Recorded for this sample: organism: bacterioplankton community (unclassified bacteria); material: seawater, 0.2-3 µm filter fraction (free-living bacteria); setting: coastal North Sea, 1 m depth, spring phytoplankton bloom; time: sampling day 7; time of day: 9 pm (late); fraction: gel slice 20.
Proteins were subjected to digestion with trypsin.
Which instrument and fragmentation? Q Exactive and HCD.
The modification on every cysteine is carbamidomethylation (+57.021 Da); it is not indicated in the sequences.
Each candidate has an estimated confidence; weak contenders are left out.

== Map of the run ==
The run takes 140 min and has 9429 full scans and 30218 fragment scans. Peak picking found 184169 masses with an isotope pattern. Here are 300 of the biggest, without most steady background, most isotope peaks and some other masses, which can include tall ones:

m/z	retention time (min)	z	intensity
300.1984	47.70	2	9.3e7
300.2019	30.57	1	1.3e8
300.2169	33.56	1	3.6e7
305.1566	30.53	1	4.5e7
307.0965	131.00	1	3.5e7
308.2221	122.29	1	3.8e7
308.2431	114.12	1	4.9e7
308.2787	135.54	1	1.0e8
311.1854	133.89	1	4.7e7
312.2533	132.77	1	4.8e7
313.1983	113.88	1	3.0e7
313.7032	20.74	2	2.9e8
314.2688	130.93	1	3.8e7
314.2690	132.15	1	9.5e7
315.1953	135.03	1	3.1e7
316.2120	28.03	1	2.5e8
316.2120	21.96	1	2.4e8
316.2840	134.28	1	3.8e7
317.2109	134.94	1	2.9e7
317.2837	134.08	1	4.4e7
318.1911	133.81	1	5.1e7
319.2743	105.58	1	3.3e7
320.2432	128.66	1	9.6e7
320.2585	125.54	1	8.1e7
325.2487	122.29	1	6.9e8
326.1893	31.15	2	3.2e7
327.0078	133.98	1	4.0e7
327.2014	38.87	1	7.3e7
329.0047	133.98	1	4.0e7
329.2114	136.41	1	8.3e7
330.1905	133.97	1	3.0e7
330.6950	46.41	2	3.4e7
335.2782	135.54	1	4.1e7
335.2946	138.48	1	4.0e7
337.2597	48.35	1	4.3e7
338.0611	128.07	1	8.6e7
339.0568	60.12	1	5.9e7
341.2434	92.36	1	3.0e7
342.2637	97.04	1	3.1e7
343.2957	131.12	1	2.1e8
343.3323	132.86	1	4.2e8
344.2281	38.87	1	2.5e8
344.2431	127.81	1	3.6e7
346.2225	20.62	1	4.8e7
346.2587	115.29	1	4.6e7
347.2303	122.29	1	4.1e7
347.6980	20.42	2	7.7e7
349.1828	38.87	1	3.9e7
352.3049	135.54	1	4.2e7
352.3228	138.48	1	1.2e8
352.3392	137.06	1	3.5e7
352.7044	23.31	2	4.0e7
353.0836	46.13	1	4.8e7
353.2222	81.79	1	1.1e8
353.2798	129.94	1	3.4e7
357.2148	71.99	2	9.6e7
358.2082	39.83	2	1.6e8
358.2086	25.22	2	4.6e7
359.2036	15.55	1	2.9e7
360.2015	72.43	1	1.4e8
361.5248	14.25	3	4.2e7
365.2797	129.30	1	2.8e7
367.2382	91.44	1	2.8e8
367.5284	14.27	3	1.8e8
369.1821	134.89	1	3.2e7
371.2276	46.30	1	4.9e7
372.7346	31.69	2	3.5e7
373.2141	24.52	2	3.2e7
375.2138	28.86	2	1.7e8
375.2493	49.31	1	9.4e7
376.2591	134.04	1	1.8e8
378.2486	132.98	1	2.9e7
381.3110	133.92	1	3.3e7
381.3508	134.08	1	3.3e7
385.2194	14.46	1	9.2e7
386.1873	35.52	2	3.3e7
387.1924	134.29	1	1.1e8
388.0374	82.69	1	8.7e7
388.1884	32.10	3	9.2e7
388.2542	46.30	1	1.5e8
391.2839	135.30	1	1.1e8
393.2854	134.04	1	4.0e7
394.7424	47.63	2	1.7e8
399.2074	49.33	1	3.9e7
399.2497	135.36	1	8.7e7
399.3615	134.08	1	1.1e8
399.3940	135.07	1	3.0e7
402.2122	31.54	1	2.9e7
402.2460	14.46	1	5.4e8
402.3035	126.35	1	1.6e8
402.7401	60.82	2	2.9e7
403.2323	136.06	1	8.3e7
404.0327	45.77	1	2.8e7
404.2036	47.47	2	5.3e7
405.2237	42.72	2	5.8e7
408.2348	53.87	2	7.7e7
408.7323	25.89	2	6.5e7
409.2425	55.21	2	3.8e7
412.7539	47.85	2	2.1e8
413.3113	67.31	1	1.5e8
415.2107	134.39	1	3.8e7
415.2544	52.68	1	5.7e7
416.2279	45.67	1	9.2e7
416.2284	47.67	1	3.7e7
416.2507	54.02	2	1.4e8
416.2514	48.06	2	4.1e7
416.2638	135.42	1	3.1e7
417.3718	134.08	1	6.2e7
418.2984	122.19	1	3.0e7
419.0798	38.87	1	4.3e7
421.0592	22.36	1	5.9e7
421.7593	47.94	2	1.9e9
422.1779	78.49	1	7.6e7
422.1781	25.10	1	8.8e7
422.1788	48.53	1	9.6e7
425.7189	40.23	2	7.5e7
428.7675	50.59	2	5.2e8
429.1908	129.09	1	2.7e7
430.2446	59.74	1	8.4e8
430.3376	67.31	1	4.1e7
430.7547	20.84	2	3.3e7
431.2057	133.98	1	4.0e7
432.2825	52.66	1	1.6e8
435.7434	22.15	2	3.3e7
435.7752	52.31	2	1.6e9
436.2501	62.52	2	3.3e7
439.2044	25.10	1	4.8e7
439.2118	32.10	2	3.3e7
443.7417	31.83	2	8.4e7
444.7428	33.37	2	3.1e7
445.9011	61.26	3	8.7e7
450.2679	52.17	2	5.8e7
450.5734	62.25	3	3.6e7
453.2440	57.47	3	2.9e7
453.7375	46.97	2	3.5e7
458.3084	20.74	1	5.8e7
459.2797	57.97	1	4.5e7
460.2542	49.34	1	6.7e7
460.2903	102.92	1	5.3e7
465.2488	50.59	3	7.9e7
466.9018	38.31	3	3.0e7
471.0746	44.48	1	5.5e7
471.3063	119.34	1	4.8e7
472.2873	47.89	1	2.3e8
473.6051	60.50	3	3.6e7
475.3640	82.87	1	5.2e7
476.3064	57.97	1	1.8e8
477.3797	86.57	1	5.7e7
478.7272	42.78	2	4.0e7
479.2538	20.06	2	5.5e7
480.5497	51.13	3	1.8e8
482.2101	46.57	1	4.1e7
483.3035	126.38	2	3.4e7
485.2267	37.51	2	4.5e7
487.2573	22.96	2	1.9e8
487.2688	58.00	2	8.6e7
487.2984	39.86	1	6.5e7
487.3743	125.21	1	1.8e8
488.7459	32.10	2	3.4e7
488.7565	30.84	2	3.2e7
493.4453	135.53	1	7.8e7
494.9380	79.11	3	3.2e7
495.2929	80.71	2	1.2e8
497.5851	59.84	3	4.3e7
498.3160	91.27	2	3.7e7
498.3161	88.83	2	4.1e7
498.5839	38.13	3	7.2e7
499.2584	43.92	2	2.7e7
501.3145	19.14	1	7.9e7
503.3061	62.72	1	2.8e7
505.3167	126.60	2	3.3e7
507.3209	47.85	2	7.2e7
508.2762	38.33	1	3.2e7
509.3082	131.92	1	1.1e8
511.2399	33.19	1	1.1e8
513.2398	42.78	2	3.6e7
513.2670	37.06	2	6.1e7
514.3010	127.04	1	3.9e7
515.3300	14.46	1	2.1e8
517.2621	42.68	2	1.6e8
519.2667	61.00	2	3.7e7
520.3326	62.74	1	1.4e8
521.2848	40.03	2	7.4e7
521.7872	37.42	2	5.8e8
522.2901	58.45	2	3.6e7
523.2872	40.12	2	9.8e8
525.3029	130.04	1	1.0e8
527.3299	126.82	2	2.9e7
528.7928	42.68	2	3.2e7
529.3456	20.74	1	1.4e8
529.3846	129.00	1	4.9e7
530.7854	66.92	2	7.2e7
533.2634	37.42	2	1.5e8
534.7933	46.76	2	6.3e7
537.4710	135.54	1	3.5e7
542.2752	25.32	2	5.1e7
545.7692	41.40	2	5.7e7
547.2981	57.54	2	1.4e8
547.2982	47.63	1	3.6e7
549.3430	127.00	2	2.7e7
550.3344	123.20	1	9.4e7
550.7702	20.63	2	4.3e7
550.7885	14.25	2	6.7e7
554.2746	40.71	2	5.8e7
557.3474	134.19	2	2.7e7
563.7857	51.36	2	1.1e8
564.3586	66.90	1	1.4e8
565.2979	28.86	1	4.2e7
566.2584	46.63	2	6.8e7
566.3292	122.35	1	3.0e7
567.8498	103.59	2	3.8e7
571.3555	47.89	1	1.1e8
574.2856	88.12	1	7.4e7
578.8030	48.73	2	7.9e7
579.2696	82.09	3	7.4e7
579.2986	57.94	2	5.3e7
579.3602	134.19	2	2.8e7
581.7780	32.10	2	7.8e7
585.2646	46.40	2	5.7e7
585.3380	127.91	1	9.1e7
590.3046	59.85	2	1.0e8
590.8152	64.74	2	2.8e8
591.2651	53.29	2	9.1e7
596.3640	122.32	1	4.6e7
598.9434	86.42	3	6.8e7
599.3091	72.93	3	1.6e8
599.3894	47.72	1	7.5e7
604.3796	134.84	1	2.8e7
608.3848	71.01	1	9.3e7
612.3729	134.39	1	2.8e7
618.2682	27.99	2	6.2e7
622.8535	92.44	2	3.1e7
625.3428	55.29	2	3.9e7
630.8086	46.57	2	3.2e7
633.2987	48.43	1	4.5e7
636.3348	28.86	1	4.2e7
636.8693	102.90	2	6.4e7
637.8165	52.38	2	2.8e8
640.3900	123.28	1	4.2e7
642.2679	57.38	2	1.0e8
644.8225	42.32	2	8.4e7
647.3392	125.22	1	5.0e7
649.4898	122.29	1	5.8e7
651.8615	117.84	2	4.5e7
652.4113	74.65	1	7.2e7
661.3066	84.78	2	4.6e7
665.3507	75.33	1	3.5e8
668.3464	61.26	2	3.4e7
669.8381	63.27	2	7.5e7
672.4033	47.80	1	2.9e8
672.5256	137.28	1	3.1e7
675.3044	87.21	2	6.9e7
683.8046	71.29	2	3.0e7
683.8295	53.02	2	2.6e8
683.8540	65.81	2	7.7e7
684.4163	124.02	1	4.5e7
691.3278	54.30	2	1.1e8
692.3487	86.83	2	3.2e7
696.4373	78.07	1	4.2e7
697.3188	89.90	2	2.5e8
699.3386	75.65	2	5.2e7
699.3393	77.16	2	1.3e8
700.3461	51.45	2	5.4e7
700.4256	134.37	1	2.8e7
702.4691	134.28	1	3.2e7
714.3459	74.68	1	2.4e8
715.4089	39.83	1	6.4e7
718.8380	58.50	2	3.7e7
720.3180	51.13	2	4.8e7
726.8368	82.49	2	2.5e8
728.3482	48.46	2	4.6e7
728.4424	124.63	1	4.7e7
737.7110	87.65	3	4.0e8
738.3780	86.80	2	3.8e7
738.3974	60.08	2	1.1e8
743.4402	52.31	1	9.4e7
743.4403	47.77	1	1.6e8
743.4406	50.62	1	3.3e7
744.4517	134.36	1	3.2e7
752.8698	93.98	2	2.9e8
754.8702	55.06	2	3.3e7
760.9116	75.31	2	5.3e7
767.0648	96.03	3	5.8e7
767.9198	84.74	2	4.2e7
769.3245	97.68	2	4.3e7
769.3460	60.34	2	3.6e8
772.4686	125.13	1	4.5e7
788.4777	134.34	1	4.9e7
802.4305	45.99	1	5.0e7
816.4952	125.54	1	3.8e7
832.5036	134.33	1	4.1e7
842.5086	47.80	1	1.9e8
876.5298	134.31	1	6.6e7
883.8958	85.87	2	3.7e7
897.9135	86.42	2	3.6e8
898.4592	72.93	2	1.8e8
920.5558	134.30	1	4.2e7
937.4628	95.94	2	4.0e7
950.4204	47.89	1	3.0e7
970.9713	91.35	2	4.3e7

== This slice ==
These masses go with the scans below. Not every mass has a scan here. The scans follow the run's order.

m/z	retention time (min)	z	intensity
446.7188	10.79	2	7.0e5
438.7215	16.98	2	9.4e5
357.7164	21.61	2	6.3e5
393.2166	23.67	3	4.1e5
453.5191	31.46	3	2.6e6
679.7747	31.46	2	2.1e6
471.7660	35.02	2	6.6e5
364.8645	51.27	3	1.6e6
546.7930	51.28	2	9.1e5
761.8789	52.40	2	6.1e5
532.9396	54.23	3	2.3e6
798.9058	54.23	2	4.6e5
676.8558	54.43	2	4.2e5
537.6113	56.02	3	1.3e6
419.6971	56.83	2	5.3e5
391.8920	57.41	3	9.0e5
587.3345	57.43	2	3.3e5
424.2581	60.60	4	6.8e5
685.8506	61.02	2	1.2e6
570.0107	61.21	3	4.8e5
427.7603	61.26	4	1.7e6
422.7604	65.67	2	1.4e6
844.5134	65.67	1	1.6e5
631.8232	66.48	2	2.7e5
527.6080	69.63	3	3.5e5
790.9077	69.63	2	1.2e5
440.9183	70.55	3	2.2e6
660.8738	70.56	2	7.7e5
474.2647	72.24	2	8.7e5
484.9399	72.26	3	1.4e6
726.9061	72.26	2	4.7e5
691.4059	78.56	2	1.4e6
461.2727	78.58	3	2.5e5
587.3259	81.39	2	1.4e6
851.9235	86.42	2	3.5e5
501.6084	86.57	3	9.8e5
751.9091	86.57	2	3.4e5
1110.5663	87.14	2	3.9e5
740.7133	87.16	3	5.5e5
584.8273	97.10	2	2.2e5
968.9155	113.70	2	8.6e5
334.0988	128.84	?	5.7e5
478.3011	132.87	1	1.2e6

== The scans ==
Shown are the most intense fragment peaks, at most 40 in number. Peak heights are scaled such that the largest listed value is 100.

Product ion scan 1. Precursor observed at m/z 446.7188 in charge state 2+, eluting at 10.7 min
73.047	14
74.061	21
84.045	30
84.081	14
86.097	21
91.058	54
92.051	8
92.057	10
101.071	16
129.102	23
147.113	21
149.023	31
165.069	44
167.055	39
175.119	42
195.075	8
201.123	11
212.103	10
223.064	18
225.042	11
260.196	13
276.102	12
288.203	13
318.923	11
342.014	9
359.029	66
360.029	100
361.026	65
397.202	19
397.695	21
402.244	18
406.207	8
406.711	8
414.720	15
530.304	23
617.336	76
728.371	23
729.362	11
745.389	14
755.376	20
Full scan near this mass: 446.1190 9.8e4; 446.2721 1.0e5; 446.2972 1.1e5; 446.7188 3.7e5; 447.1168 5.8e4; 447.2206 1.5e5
Peak identities:
mz,ion
175.119,y1 +R
288.203,y2 +I
402.244,y3 +N
530.304,y4 +Q
617.336,y5 +S
745.389,y6 +Q
276.102,b2 +M[+15.9949]Q
728.371,y6-NH3
212.103,b2-CH4SO
414.720,precursor-CH4SO++
84.045,immonium Q-NH3
86.097,immonium L/I
101.071,immonium Q
Sequences that fit:
  M[+15.9949]QSQNIR (prob. 98%)

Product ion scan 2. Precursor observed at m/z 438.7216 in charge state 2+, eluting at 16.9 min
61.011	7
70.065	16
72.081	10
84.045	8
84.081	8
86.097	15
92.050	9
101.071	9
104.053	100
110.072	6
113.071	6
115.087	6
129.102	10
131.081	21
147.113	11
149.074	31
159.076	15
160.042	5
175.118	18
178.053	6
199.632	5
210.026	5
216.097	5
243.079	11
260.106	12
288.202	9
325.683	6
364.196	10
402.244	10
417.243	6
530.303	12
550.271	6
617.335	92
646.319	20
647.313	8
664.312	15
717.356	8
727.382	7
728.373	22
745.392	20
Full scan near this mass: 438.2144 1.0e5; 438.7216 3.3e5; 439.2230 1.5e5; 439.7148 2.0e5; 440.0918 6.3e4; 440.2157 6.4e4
Against scan 1, the neutral mass is about 15.99 Da lighter. Recurring here: scan 1's y1, y2, y3, y4, y5 and y6. Shifted by that mass: scan 1's b2 to 260.106.
Peak identities:
mz,ion
175.118,y1 +R
288.202,y2 +I
402.244,y3 +N
530.303,y4 +Q
617.335,y5 +S
745.392,y6 +Q
260.106,b2 +MQ
727.382,y6-H2O
728.373,y6-NH3
364.196,y6-H2O++
243.079,b2-NH3
216.097,internal QS
84.045,immonium Q-NH3
86.097,immonium L/I
101.071,immonium Q
104.053,immonium M
Sequences that fit:
  MQSQNIR (prob. 98%)

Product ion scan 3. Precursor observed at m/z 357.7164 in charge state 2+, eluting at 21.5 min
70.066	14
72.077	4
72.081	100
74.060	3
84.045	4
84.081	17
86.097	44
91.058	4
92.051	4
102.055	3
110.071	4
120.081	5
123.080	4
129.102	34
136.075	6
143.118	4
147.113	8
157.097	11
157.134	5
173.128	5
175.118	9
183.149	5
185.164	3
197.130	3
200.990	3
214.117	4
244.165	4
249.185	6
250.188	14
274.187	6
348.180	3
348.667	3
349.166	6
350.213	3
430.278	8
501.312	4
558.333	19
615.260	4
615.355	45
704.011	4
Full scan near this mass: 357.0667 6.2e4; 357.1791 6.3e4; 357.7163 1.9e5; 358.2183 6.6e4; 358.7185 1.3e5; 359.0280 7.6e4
Peak identities:
mz,ion
175.118,y1 +R
274.187,y2 +V
430.278,y4 +GV
501.312,y5 +A
558.333,y6 +G
615.355,y7 +G
157.097,b2 +VG
214.117,b3 +G
129.102,a2
72.081,immonium V
Sequences that fit:
  VGGAGVVR (prob. 99%)

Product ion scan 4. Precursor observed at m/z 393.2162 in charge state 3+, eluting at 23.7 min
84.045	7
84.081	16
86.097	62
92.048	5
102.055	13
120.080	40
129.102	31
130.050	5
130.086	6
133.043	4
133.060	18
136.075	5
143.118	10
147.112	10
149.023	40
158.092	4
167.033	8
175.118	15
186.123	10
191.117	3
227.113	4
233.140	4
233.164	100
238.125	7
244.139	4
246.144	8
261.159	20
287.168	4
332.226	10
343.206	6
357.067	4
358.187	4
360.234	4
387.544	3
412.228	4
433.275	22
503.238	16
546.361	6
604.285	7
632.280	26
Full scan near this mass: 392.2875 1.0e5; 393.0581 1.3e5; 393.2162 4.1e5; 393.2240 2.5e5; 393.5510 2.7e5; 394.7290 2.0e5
Peak identities:
mz,ion
147.112,y1 +K
332.226,y3 +GK
433.275,y4 +T
546.361,y5 +L
244.139,b2 +SR
343.206,b3 +V
503.238,b4 +C
632.280,b5 +E
129.102,y1-H2O
130.086,y1-NH3
227.113,b2-NH3
604.285,a5
387.544,precursor-NH3+++
287.168,internal TGK
84.045,immonium E-H2O
84.081,immonium K-NH3
86.097,immonium L/I
102.055,immonium E
133.043,immonium C(cam)
Sequences that fit:
  SRVCELTGKK (prob. 99%)

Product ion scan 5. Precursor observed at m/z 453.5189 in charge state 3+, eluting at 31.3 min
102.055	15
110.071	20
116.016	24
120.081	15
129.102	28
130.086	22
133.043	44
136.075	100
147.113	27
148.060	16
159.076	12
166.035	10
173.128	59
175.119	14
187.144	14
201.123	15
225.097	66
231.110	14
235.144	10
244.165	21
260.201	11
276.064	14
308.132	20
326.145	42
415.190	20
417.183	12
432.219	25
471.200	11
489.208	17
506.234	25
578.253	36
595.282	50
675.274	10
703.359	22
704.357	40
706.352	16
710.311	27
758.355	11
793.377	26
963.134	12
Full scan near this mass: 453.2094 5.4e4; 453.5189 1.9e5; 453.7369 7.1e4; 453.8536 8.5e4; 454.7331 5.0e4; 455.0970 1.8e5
Peak identities:
mz,ion
148.060,y1 +E
432.219,y3 +RQ
595.282,y4 +Y
710.311,y5 +D
225.097,b2 +SH
326.145,b3 +T
489.208,b4 +Y
415.190,y3-NH3
578.253,y4-NH3
308.132,b3-H2O
471.200,b4-H2O
276.064,internal CD
102.055,immonium E
110.071,immonium H
133.043,immonium C(cam)
136.075,immonium Y
Sequences that fit:
  SHTYCDYRQE (prob. 99%)

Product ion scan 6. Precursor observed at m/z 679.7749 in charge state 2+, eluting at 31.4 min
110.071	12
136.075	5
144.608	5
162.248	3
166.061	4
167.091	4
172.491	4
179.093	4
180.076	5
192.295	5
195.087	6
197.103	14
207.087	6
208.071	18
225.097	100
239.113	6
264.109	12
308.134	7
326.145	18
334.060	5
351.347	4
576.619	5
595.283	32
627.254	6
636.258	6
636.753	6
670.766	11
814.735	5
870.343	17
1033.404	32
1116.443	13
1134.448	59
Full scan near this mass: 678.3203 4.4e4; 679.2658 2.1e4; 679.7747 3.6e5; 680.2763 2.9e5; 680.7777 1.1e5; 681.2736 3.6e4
The same neutral mass as scan 5, at another charge and at about the same time. Recurring here: that scan's b2, b3 and y4.
Peak identities:
mz,ion
595.283,y4
870.343,y6 +CD
1033.404,y7 +Y
1134.448,y8 +T
636.258,y9++ +H
225.097,b2 +SH
326.145,b3 +T
1116.443,y8-H2O
627.254,y9-H2O++
207.087,b2-H2O
308.134,b3-H2O
197.103,a2
670.766,precursor-H2O++
239.113,internal HT
110.071,immonium H
136.075,immonium Y
Sequences that fit:
  SHTYCDYRQE (prob. 99%)

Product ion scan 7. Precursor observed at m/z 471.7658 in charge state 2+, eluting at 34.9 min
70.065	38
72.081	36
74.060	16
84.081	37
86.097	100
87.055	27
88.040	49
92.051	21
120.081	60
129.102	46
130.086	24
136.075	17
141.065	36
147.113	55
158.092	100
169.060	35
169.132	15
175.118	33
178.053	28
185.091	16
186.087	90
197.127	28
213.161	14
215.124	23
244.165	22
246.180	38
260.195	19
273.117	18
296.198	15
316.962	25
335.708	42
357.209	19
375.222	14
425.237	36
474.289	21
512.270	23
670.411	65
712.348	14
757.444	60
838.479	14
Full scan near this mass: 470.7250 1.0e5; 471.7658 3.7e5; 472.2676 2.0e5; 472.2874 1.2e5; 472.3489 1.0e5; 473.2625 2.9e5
Peak identities:
mz,ion
147.113,y1 +K
246.180,y2 +V
375.222,y3 +E
474.289,y4 +V
670.411,y6 +PV
335.708,y6++
757.444,y7 +S
186.087,b2 +NA
273.117,b3 +S
129.102,y1-H2O
130.086,y1-NH3
357.209,y3-H2O
169.060,b2-NH3
87.055,a1
158.092,a2
169.132,internal PV-CO
185.091,internal SP
197.127,internal PV
296.198,internal PVV
425.237,internal PVVE
70.065,immonium P
72.081,immonium V
84.081,immonium K-NH3
Sequences that fit:
  NASPVVEVK (prob. 99%)

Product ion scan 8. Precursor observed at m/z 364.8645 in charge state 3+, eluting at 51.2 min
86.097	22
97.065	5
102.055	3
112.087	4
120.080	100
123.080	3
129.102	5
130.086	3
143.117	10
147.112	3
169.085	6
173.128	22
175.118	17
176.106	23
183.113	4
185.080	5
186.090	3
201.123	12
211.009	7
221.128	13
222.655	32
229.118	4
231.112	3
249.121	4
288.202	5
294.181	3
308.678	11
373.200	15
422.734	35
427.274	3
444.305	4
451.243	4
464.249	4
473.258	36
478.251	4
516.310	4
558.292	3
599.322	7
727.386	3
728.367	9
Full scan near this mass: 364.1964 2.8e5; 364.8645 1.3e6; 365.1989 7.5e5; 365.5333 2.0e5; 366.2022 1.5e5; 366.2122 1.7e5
Peak identities:
mz,ion
175.118,y1 +R
444.305,y3 +LR
222.655,y3++
308.678,y5++ +GD
373.200,y6++ +E
422.734,y7++ +V
473.258,y8++ +T
249.121,b2 +FT
427.274,y3-NH3
599.322,y5-NH3
727.386,y6-H2O
728.367,y6-NH3
464.249,y8-H2O++
231.112,b2-H2O
221.128,a2
173.128,internal TV-CO
183.113,internal TV-H2O
201.123,internal TV
229.118,internal VE
86.097,immonium L/I
102.055,immonium E
112.087,immonium R-NH3
120.080,immonium F
Sequences that fit:
  FTVEGDLRR (prob. 99%)

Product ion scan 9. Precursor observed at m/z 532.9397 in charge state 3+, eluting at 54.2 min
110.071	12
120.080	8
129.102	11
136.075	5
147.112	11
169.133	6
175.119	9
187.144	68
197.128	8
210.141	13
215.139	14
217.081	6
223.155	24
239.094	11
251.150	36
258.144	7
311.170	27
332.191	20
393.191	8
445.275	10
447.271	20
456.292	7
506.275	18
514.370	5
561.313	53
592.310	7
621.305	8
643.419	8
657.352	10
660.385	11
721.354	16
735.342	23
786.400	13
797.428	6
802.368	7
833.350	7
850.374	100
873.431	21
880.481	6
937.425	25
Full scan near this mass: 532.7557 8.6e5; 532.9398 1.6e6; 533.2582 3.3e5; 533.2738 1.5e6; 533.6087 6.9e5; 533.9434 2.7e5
Peak identities:
mz,ion
147.112,y1 +K
332.191,y3 +GQ
445.275,y4 +I
592.310,y5 +M[+15.9949]
937.425,y8 +TED
251.150,b2 +HI
447.271,b4 +PV
561.313,b5 +N
660.385,b6 +V
129.102,y1-H2O
258.144,y2-NH3
873.431,y8-CH4SO
223.155,a2
311.170,internal PVN
110.071,immonium H
Sequences that fit:
  HIPVNVTEDM[+15.9949]IGQK (prob. 98%)

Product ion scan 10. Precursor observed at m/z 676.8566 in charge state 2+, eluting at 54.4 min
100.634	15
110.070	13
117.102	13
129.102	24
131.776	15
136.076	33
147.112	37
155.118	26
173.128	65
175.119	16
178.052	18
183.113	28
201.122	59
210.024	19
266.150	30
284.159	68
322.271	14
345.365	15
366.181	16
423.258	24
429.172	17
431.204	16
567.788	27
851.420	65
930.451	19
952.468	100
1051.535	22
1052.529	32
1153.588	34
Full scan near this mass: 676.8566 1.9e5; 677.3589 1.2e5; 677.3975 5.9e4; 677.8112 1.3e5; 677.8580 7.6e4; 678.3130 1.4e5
Peak identities:
mz,ion
147.112,y1 +K
423.258,y3 +YI
851.420,y7
952.468,y8 +T
1051.535,y9 +V
201.122,b2 +LS
930.451,b9
129.102,y1-H2O
567.788,y10-H2O++
183.113,b2-H2O
284.159,b3-H2O
173.128,a2
429.172,internal GDQQ
136.076,immonium Y
Sequences that fit:
  LSTVTGDQQYIK (prob. 99%)

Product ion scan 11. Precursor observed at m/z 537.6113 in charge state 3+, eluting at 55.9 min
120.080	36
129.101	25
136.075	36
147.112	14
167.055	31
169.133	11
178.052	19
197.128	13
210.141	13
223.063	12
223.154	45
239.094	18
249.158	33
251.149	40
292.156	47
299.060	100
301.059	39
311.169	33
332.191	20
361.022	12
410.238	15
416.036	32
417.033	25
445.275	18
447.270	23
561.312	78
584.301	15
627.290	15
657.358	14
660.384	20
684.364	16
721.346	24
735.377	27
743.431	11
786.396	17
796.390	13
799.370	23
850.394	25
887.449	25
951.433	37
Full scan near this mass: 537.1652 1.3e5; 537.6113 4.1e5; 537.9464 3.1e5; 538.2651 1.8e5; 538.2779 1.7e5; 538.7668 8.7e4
Peak identities: no ion series assigned
Sequences that fit: no reliable match

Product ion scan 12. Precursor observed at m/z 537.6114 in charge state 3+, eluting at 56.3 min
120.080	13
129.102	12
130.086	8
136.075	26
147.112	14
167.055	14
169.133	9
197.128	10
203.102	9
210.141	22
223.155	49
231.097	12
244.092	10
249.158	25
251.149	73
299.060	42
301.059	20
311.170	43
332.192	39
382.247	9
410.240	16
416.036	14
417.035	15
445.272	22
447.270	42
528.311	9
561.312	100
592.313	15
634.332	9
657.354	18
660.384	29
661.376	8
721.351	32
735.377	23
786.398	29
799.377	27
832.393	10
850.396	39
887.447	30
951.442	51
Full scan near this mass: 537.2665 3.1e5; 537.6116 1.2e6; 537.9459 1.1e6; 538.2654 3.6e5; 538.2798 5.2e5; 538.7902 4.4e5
Peak identities: no ion series assigned
Sequences that fit: not identified

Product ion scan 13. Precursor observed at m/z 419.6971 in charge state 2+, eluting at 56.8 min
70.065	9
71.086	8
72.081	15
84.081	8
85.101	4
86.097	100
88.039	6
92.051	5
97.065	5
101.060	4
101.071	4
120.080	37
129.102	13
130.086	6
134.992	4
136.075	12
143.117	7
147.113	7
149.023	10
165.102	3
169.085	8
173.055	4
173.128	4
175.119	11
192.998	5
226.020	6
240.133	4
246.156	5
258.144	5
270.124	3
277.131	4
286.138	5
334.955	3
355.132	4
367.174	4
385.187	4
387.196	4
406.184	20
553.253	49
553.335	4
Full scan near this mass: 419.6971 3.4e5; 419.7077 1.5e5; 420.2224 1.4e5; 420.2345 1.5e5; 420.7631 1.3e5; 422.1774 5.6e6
Peak identities:
mz,ion
175.119,y1 +R
246.156,y2 +A
406.184,y3 +C
553.253,y4 +F
277.131,y4++
173.055,b2 +DG
286.138,b3 +L
88.039,a1
258.144,a3
86.097,immonium L/I
120.080,immonium F
Sequences that fit:
  DGLFCAR (prob. 65%)

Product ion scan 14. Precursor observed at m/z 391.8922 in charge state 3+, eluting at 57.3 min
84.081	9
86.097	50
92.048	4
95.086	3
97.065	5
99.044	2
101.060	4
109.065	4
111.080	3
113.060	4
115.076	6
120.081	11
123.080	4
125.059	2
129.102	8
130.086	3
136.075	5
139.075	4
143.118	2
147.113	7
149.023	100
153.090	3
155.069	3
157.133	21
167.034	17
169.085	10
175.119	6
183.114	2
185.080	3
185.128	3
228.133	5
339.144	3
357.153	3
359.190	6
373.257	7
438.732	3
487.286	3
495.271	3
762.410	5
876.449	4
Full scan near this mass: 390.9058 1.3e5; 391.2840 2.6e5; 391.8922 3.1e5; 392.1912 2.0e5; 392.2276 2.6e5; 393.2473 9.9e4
Peak identities:
mz,ion
147.113,y1 +K
359.190,y3 +PD
487.286,y4 +K
762.410,y6 +FQ
876.449,y7 +N
438.732,y7++
495.271,y8++ +L
185.128,b2 +AI
129.102,y1-H2O
130.086,y1-NH3
157.133,a2
84.081,immonium K-NH3
86.097,immonium L/I
120.081,immonium F
Sequences that fit:
  AILNFQKPDK (prob. 99%)

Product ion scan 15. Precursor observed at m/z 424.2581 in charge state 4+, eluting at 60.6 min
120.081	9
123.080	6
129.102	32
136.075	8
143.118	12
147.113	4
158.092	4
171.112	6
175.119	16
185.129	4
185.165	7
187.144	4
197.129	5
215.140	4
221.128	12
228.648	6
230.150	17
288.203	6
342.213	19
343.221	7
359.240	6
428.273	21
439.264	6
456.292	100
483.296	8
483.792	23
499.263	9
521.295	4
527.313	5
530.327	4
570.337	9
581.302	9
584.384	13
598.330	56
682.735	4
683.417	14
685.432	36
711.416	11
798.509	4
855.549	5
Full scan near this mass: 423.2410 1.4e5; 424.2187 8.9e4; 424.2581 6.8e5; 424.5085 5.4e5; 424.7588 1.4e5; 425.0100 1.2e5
Peak identities:
mz,ion
175.119,y1 +R
288.203,y2 +I
359.240,y3 +A
456.292,y4 +P
228.648,y4++
584.384,y5 +K
685.432,y6 +T
343.221,y6++
798.509,y7 +I
855.549,y8 +G
428.273,y8++
598.330,b5
711.416,b6 +I
158.092,y1-NH3
342.213,y3-NH3
439.264,y4-NH3
483.296,y9-H2O++
483.792,y9-NH3++
581.302,b5-NH3
185.165,a2
570.337,a5
683.417,a6
143.118,internal GI-CO
171.112,internal GI
185.129,internal AI
187.144,internal IT-CO
197.129,internal IT-H2O
215.140,internal IT
230.150,internal TK
499.263,internal LRDN
Sequences that fit:
  VLRDNIQGITKPAIR (prob. 60%)
  VLRDNIQGITKPALR (prob. 40%)
Leucine and isoleucine cannot be told apart here.

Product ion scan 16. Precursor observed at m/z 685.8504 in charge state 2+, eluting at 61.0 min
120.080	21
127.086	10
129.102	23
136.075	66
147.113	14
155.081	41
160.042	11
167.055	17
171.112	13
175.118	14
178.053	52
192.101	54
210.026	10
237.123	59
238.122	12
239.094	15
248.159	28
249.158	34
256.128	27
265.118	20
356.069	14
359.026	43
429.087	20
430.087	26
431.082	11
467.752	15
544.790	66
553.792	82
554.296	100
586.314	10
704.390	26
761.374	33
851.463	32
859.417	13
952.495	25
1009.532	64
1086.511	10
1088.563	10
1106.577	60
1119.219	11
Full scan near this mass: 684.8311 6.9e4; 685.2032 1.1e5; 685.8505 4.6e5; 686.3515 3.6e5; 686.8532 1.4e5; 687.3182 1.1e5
Peak identities:
mz,ion
147.113,y1 +K
248.159,y2 +T
704.390,y6
851.463,y7 +F
952.495,y8 +T
1009.532,y9 +G
1106.577,y10 +P
553.792,y10++
265.118,b2 +YT
129.102,y1-H2O
586.314,y5-NH3
467.752,y8-H2O++
1088.563,y10-H2O
544.790,y10-H2O++
237.123,a2
127.086,internal PG-CO
155.081,internal PG
256.128,internal TPG
120.080,immonium F
136.075,immonium Y
554.296,y10++ isotope
Sequences that fit:
  YTPGTFTNQITK (prob. 99%)

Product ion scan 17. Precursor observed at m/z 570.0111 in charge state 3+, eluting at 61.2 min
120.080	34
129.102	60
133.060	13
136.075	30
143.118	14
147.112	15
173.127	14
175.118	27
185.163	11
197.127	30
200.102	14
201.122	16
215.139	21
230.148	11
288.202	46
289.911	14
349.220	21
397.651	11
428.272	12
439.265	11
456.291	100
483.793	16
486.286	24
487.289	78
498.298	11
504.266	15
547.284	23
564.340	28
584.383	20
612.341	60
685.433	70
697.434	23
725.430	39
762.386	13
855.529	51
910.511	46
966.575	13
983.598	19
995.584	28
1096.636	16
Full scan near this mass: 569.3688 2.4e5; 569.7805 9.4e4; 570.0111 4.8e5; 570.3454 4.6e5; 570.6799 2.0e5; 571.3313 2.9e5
Peak identities:
mz,ion
175.118,y1 +R
288.202,y2 +I
456.291,y4 +PA
584.383,y5 +K
685.433,y6 +T
855.529,y8 +GI
428.272,y8++
983.598,y9 +Q
498.298,b4
612.341,b5 +N
725.430,b6 +I
910.511,b8 +QG
439.265,y4-NH3
966.575,y9-NH3
483.793,y9-NH3++
185.163,a2
697.434,a6
564.340,precursor-NH3+++
197.127,internal IT-H2O
215.139,internal IT
230.148,internal TK
Sequences that fit:
  VLRD[+14.0157]NIQGITKPAIR (prob. 45%)
  VLR[+14.0157]DNIQGITKPAIR (prob. 20%)
  VLR[+14.0157]DNIQGITKPALR (prob. 20%)

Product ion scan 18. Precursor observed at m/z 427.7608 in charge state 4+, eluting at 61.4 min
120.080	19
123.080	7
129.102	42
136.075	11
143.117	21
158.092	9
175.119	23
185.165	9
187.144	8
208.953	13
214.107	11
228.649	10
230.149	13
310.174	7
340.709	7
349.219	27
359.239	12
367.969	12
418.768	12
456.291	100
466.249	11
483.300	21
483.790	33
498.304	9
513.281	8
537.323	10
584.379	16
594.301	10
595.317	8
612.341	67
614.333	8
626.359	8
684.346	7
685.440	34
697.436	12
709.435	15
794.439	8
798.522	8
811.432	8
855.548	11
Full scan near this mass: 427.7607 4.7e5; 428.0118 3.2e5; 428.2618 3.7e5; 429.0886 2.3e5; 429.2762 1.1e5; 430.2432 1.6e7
Peak identities:
mz,ion
175.119,y1 +R
359.239,y3 +AI
456.291,y4 +P
228.649,y4++
584.379,y5 +K
685.440,y6 +T
798.522,y7 +I
855.548,y8 +G
498.304,b4
612.341,b5 +N
158.092,y1-NH3
483.300,y9-H2O++
483.790,y9-NH3++
595.317,b5-NH3
185.165,a2
230.149,internal TK
Sequences that fit:
  VLRD[+14.0157]NIQGITKPAIR (prob. 45%)
  VLR[+14.0157]DNIQGITKPAIR (prob. 20%)
  VLR[+14.0157]DNIQGITKPALR (prob. 20%)

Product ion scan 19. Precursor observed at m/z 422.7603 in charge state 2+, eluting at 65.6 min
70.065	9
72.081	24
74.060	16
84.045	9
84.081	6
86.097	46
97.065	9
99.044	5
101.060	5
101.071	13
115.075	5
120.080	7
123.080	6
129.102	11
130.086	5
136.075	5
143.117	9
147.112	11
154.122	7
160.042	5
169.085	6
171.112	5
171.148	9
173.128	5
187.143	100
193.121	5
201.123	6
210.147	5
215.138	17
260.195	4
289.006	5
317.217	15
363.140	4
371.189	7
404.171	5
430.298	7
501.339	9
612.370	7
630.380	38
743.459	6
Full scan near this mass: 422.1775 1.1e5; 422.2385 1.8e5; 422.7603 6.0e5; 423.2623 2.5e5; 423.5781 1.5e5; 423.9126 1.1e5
Peak identities:
mz,ion
147.112,y1 +K
260.195,y2 +L
317.217,y3 +G
430.298,y4 +L
501.339,y5 +A
630.380,y6 +E
743.459,y7 +L
215.138,b2 +TL
129.102,y1-H2O
130.086,y1-NH3
612.370,y6-H2O
74.060,a1
187.143,a2
143.117,internal LG-CO
171.112,internal LG
371.189,internal EALG
84.045,immonium E-H2O
84.081,immonium K-NH3
86.097,immonium L/I
Sequences that fit:
  TLEALGLK (prob. 90%)
  TLEQLLK (prob. 5%)
More than one sequence is compatible with the scan.

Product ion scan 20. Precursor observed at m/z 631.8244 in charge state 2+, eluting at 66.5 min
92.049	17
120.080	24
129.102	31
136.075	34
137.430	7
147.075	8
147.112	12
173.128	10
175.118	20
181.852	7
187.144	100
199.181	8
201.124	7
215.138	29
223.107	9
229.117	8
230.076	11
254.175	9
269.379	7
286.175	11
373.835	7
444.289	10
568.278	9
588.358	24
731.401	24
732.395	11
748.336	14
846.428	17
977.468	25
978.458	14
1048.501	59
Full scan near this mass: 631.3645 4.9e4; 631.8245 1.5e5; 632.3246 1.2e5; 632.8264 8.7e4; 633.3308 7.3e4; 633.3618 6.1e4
Peak identities: no ion series assigned
Sequences that fit: no confident match

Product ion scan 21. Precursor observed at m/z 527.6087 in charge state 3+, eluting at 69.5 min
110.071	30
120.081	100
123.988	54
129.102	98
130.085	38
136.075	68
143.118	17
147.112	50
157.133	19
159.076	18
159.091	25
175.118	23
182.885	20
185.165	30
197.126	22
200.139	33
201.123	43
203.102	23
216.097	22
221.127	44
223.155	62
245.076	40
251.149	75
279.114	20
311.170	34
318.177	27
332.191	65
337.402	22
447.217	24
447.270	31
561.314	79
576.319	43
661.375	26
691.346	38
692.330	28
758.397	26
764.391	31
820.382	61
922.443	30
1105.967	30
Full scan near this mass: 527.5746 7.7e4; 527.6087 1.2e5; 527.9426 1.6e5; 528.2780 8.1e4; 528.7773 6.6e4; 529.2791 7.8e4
Against scan 9, this peptide measures about 15.99 Da lighter. The peaks in common include scan 9's b2, b4, b5, y1 and y3. Moved by the same mass: that scan's y5 to 576.319.
Peak identities:
mz,ion
147.112,y1 +K
332.191,y3 +GQ
576.319,y5 +MI
691.346,y6 +D
820.382,y7 +E
251.149,b2 +HI
447.270,b4 +PV
561.314,b5 +N
129.102,y1-H2O
130.085,y1-NH3
223.155,a2
311.170,internal PVN
110.071,immonium H
Sequences that fit:
  HIPVNVTEDMIGQK (prob. 99%)

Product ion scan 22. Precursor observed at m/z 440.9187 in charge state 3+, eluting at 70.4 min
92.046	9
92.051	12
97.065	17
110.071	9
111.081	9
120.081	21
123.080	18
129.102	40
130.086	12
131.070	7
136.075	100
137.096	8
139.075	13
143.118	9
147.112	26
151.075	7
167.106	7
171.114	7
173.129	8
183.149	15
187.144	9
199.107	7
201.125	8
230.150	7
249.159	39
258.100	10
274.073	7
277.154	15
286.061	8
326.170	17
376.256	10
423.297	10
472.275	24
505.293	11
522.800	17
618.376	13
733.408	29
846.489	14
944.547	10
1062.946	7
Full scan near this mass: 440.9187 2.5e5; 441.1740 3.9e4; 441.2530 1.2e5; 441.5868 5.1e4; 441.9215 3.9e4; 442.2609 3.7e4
Peak identities:
mz,ion
147.112,y1 +K
376.256,y3 +TK
505.293,y4 +E
618.376,y5 +I
733.408,y6 +D
846.489,y7 +L
472.275,y8++ +P
522.800,y9++ +T
277.154,b2 +YL
129.102,y1-H2O
130.086,y1-NH3
249.159,a2
171.114,internal TP-CO
199.107,internal TP
230.150,internal TK
326.170,internal PLD
136.075,immonium Y
Sequences that fit:
  YLTPLDIETKK (prob. 99%)

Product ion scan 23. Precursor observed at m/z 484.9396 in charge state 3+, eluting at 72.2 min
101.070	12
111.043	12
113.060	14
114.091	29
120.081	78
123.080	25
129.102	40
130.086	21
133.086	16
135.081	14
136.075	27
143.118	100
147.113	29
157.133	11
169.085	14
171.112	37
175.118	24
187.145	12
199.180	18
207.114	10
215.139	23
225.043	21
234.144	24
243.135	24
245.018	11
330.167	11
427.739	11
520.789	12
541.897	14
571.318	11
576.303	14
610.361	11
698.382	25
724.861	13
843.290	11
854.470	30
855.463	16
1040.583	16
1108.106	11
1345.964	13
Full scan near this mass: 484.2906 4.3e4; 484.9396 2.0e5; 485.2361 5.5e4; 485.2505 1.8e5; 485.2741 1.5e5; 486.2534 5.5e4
Peak identities:
mz,ion
147.113,y1 +K
234.144,y2 +S
698.382,y6
854.470,y8 +GV
427.739,y8++
520.789,y10++ +SV
171.112,b2 +AV
129.102,y1-H2O
130.086,y1-NH3
215.139,y4-NH3++
576.303,y11-H2O++
143.118,a2
330.167,internal LES
Sequences that fit:
  AVLESVGVHDVLSK (prob. 90%)

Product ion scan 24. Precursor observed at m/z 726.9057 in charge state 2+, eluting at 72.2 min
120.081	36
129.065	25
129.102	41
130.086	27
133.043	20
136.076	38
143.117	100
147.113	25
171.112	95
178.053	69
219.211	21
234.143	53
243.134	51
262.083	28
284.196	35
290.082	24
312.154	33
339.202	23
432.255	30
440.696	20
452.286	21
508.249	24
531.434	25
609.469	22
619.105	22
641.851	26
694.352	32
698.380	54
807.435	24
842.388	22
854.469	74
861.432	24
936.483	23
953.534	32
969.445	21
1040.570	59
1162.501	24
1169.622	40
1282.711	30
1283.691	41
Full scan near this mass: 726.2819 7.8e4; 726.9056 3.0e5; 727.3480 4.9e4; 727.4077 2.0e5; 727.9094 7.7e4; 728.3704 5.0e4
Same neutral mass as scan 23, at another charge and at about the same time. Shared peaks include that scan's b2, y1, y2, y6 and y8.
Peak identities:
mz,ion
147.113,y1 +K
234.143,y2 +S
698.380,y6
854.469,y8 +GV
953.534,y9 +V
1040.570,y10 +S
1169.622,y11 +E
1282.711,y12 +L
641.851,y12++
171.112,b2 +AV
284.196,b3 +L
129.102,y1-H2O
130.086,y1-NH3
143.117,a2
243.134,internal LE
Sequences that fit:
  AVLESVGVHDVLSK (prob. 99%)

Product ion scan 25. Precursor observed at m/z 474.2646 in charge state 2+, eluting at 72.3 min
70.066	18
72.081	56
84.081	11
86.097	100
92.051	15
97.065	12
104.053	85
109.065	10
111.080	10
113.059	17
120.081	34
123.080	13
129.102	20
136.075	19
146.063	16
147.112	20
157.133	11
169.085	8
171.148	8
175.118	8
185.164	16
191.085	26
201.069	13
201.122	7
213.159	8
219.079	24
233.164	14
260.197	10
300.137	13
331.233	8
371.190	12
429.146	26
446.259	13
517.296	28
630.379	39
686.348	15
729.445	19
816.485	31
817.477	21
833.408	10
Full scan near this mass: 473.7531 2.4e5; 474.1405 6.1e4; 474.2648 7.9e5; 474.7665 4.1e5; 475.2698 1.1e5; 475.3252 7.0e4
Peak identities:
mz,ion
147.112,y1 +K
260.197,y2 +L
331.233,y3 +A
446.259,y4 +D
517.296,y5 +A
630.379,y6 +L
729.445,y7 +V
816.485,y8 +S
219.079,b2 +MS
129.102,y1-H2O
201.069,b2-H2O
300.137,b3-H2O
191.085,a2
185.164,internal VL-CO
213.159,internal VL
371.190,internal LADA
72.081,immonium V
84.081,immonium K-NH3
86.097,immonium L/I
104.053,immonium M
Sequences that fit:
  MSVLADALK (prob. 99%)

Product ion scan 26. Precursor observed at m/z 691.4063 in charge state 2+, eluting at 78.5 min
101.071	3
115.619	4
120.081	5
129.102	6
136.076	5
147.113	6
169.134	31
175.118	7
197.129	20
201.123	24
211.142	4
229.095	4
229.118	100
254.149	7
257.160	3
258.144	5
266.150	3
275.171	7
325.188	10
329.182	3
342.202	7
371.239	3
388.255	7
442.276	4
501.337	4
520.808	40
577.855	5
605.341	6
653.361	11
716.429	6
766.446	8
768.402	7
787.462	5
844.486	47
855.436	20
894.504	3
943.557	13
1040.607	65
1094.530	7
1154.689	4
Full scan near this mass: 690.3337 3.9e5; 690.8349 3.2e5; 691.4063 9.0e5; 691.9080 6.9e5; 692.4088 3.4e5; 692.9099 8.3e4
Peak identities:
mz,ion
147.113,y1 +K
275.171,y2 +Q
388.255,y3 +I
501.337,y4 +L
716.429,y6 +SQ
787.462,y7 +A
844.486,y8 +G
943.557,y9 +V
1040.607,y10 +P
520.808,y10++
229.118,b2 +VE
342.202,b3 +I
129.102,y1-H2O
257.160,y2-H2O
258.144,y2-NH3
201.123,a2
169.134,internal PV-CO
197.129,internal PV
211.142,internal IP
254.149,internal PVG
325.188,internal PVGA
329.182,internal SQL
101.071,immonium Q
Sequences that fit:
  VEIPVGASQLIQK (prob. 99%)

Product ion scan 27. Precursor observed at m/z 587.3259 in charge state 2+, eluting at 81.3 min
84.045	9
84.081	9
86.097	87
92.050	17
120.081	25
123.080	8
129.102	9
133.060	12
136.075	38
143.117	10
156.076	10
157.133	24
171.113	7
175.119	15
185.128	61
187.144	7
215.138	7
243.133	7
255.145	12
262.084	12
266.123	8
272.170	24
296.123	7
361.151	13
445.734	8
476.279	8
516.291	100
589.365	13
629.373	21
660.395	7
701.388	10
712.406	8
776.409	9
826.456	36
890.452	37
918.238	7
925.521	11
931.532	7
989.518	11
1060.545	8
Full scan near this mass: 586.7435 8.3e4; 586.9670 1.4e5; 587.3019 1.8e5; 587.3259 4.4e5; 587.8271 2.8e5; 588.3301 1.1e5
Peak identities:
mz,ion
175.119,y1 +R
272.170,y2 +P
516.291,y4 +PF
629.373,y5 +I
776.409,y6 +M[+15.9949]
890.452,y7 +N
445.734,y7++
989.518,y8 +V
1060.545,y9 +A
185.128,b2 +LA
255.145,y2-NH3
712.406,y6-CH4SO
826.456,y7-CH4SO
925.521,y8-CH4SO
157.133,a2
143.117,internal AV-CO
171.113,internal AV
262.084,internal NM[+15.9949]
361.151,internal VNM[+15.9949]
86.097,immonium L/I
120.081,immonium F
Sequences that fit:
  LAVNM[+15.9949]IPFPR (prob. 99%)

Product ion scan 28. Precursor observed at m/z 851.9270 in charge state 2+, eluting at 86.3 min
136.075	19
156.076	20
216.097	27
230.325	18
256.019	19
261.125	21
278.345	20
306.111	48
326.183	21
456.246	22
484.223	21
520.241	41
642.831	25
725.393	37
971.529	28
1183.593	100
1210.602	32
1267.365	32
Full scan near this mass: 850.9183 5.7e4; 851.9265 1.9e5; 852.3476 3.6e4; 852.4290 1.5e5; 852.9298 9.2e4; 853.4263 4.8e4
Peak identities:
mz,ion
156.076,y1 +H
326.183,y3 +AV
725.393,y7
971.529,y9 +FV
1183.593,y11 +PD
642.831,y12++ +T
306.111,b3 +ASM[+15.9949]
520.241,b5 +IT
456.246,b5-CH4SO
261.125,internal M[+15.9949]I
Sequences that fit:
  ASM[+15.9949]ITPDFVGQTIAVH (prob. 90%)

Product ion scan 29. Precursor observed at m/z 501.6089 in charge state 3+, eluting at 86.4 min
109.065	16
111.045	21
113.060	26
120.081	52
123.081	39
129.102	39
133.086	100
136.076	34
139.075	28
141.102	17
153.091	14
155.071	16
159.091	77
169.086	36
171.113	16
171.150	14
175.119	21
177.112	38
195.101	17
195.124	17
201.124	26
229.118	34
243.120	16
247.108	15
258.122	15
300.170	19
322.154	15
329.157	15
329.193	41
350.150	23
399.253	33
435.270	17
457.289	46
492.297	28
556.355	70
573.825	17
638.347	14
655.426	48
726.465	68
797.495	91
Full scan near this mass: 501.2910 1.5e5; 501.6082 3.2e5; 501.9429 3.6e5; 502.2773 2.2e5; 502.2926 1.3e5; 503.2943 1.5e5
Peak identities:
mz,ion
175.119,y1 +R
329.193,y3 +PG
457.289,y4 +K
556.355,y5 +V
655.426,y6 +V
726.465,y7 +A
797.495,y8 +A
399.253,y8++
492.297,y9++ +W
573.825,y10++ +Y
638.347,y11++ +E
171.113,internal AV
201.124,internal VE-CO
229.118,internal VE
258.122,internal WA
322.154,internal YW-CO
350.150,internal YW
136.076,immonium Y
159.091,immonium W
Sequences that fit:
  GAVEYWAAVVKPGR (prob. 99%)

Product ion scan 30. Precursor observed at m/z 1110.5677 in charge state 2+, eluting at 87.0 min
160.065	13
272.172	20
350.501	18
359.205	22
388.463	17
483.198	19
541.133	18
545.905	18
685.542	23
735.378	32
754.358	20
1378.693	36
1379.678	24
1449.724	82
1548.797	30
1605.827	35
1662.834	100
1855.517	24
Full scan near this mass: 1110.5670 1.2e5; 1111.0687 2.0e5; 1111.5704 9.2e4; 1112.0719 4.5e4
Peak identities:
mz,ion
272.172,y2 +PR
359.205,y3 +S
735.378,y6 +NYV
1378.693,y12
1449.724,y13 +A
1548.797,y14 +V
1605.827,y15 +G
1662.834,y16 +G
Sequences that fit:
  GSLNSVGGVATEINSVNYVSPR (prob. 90%)

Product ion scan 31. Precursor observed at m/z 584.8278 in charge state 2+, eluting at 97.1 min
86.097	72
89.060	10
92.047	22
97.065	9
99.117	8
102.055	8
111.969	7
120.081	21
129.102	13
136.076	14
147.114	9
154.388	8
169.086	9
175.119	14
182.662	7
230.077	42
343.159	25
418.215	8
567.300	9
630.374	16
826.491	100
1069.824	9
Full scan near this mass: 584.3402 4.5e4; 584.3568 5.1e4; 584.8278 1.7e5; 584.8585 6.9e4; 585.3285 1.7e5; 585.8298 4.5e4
Peak identities:
mz,ion
175.119,y1 +R
418.215,y3 +GW
630.374,y5 +VL
826.491,y7 +PV
230.077,b2 +ND
343.159,b3 +L
86.097,immonium L/I
Sequences that fit:
  NDLPVVLGWR (prob. 98%)

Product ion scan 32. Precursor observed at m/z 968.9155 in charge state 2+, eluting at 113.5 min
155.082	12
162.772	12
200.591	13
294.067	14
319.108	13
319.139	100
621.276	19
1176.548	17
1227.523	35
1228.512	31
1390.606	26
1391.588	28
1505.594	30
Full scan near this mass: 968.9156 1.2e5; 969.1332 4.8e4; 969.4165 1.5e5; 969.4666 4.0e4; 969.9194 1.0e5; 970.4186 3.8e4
Peak identities: no ion series assigned
Sequences that fit: unassigned

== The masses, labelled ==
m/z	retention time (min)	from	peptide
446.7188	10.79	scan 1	M[+15.9949]QSQNIR
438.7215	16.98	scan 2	MQSQNIR
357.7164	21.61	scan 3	VGGAGVVR
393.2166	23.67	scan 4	SRVCELTGKK
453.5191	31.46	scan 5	SHTYCDYRQE
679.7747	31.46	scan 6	SHTYCDYRQE
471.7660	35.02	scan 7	NASPVVEVK
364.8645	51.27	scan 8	FTVEGDLRR
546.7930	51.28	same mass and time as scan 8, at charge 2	FTVEGDLRR
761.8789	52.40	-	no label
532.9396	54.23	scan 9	HIPVNVTEDM[+15.9949]IGQK
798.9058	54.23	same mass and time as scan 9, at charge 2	HIPVNVTEDM[+15.9949]IGQK
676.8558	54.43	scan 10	LSTVTGDQQYIK
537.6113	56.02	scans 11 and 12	no label
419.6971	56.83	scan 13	DGLFCAR (uncertain)
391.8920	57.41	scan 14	AILNFQKPDK
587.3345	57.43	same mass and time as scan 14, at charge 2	AILNFQKPDK
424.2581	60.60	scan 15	VLRDNIQGITKPAIR (I or L uncertain)
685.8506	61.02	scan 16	YTPGTFTNQITK
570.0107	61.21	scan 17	VLRD[+14.0157]NIQGITKPAIR (site uncertain)
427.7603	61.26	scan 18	VLRD[+14.0157]NIQGITKPAIR (site uncertain)
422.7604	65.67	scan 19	TLEALGLK
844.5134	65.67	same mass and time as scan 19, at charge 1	TLEALGLK
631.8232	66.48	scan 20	no label
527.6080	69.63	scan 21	HIPVNVTEDMIGQK
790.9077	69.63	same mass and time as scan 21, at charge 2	HIPVNVTEDMIGQK
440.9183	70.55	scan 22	YLTPLDIETKK
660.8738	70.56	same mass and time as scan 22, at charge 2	YLTPLDIETKK
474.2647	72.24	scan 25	MSVLADALK
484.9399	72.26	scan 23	AVLESVGVHDVLSK
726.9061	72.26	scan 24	AVLESVGVHDVLSK
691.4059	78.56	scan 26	VEIPVGASQLIQK
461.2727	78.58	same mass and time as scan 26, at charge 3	VEIPVGASQLIQK
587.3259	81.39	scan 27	LAVNM[+15.9949]IPFPR
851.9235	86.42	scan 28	ASM[+15.9949]ITPDFVGQTIAVH
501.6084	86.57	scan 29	GAVEYWAAVVKPGR
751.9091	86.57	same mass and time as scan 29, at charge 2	GAVEYWAAVVKPGR
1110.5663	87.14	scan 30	GSLNSVGGVATEINSVNYVSPR
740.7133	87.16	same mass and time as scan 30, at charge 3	GSLNSVGGVATEINSVNYVSPR
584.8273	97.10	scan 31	NDLPVVLGWR
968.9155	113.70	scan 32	no label
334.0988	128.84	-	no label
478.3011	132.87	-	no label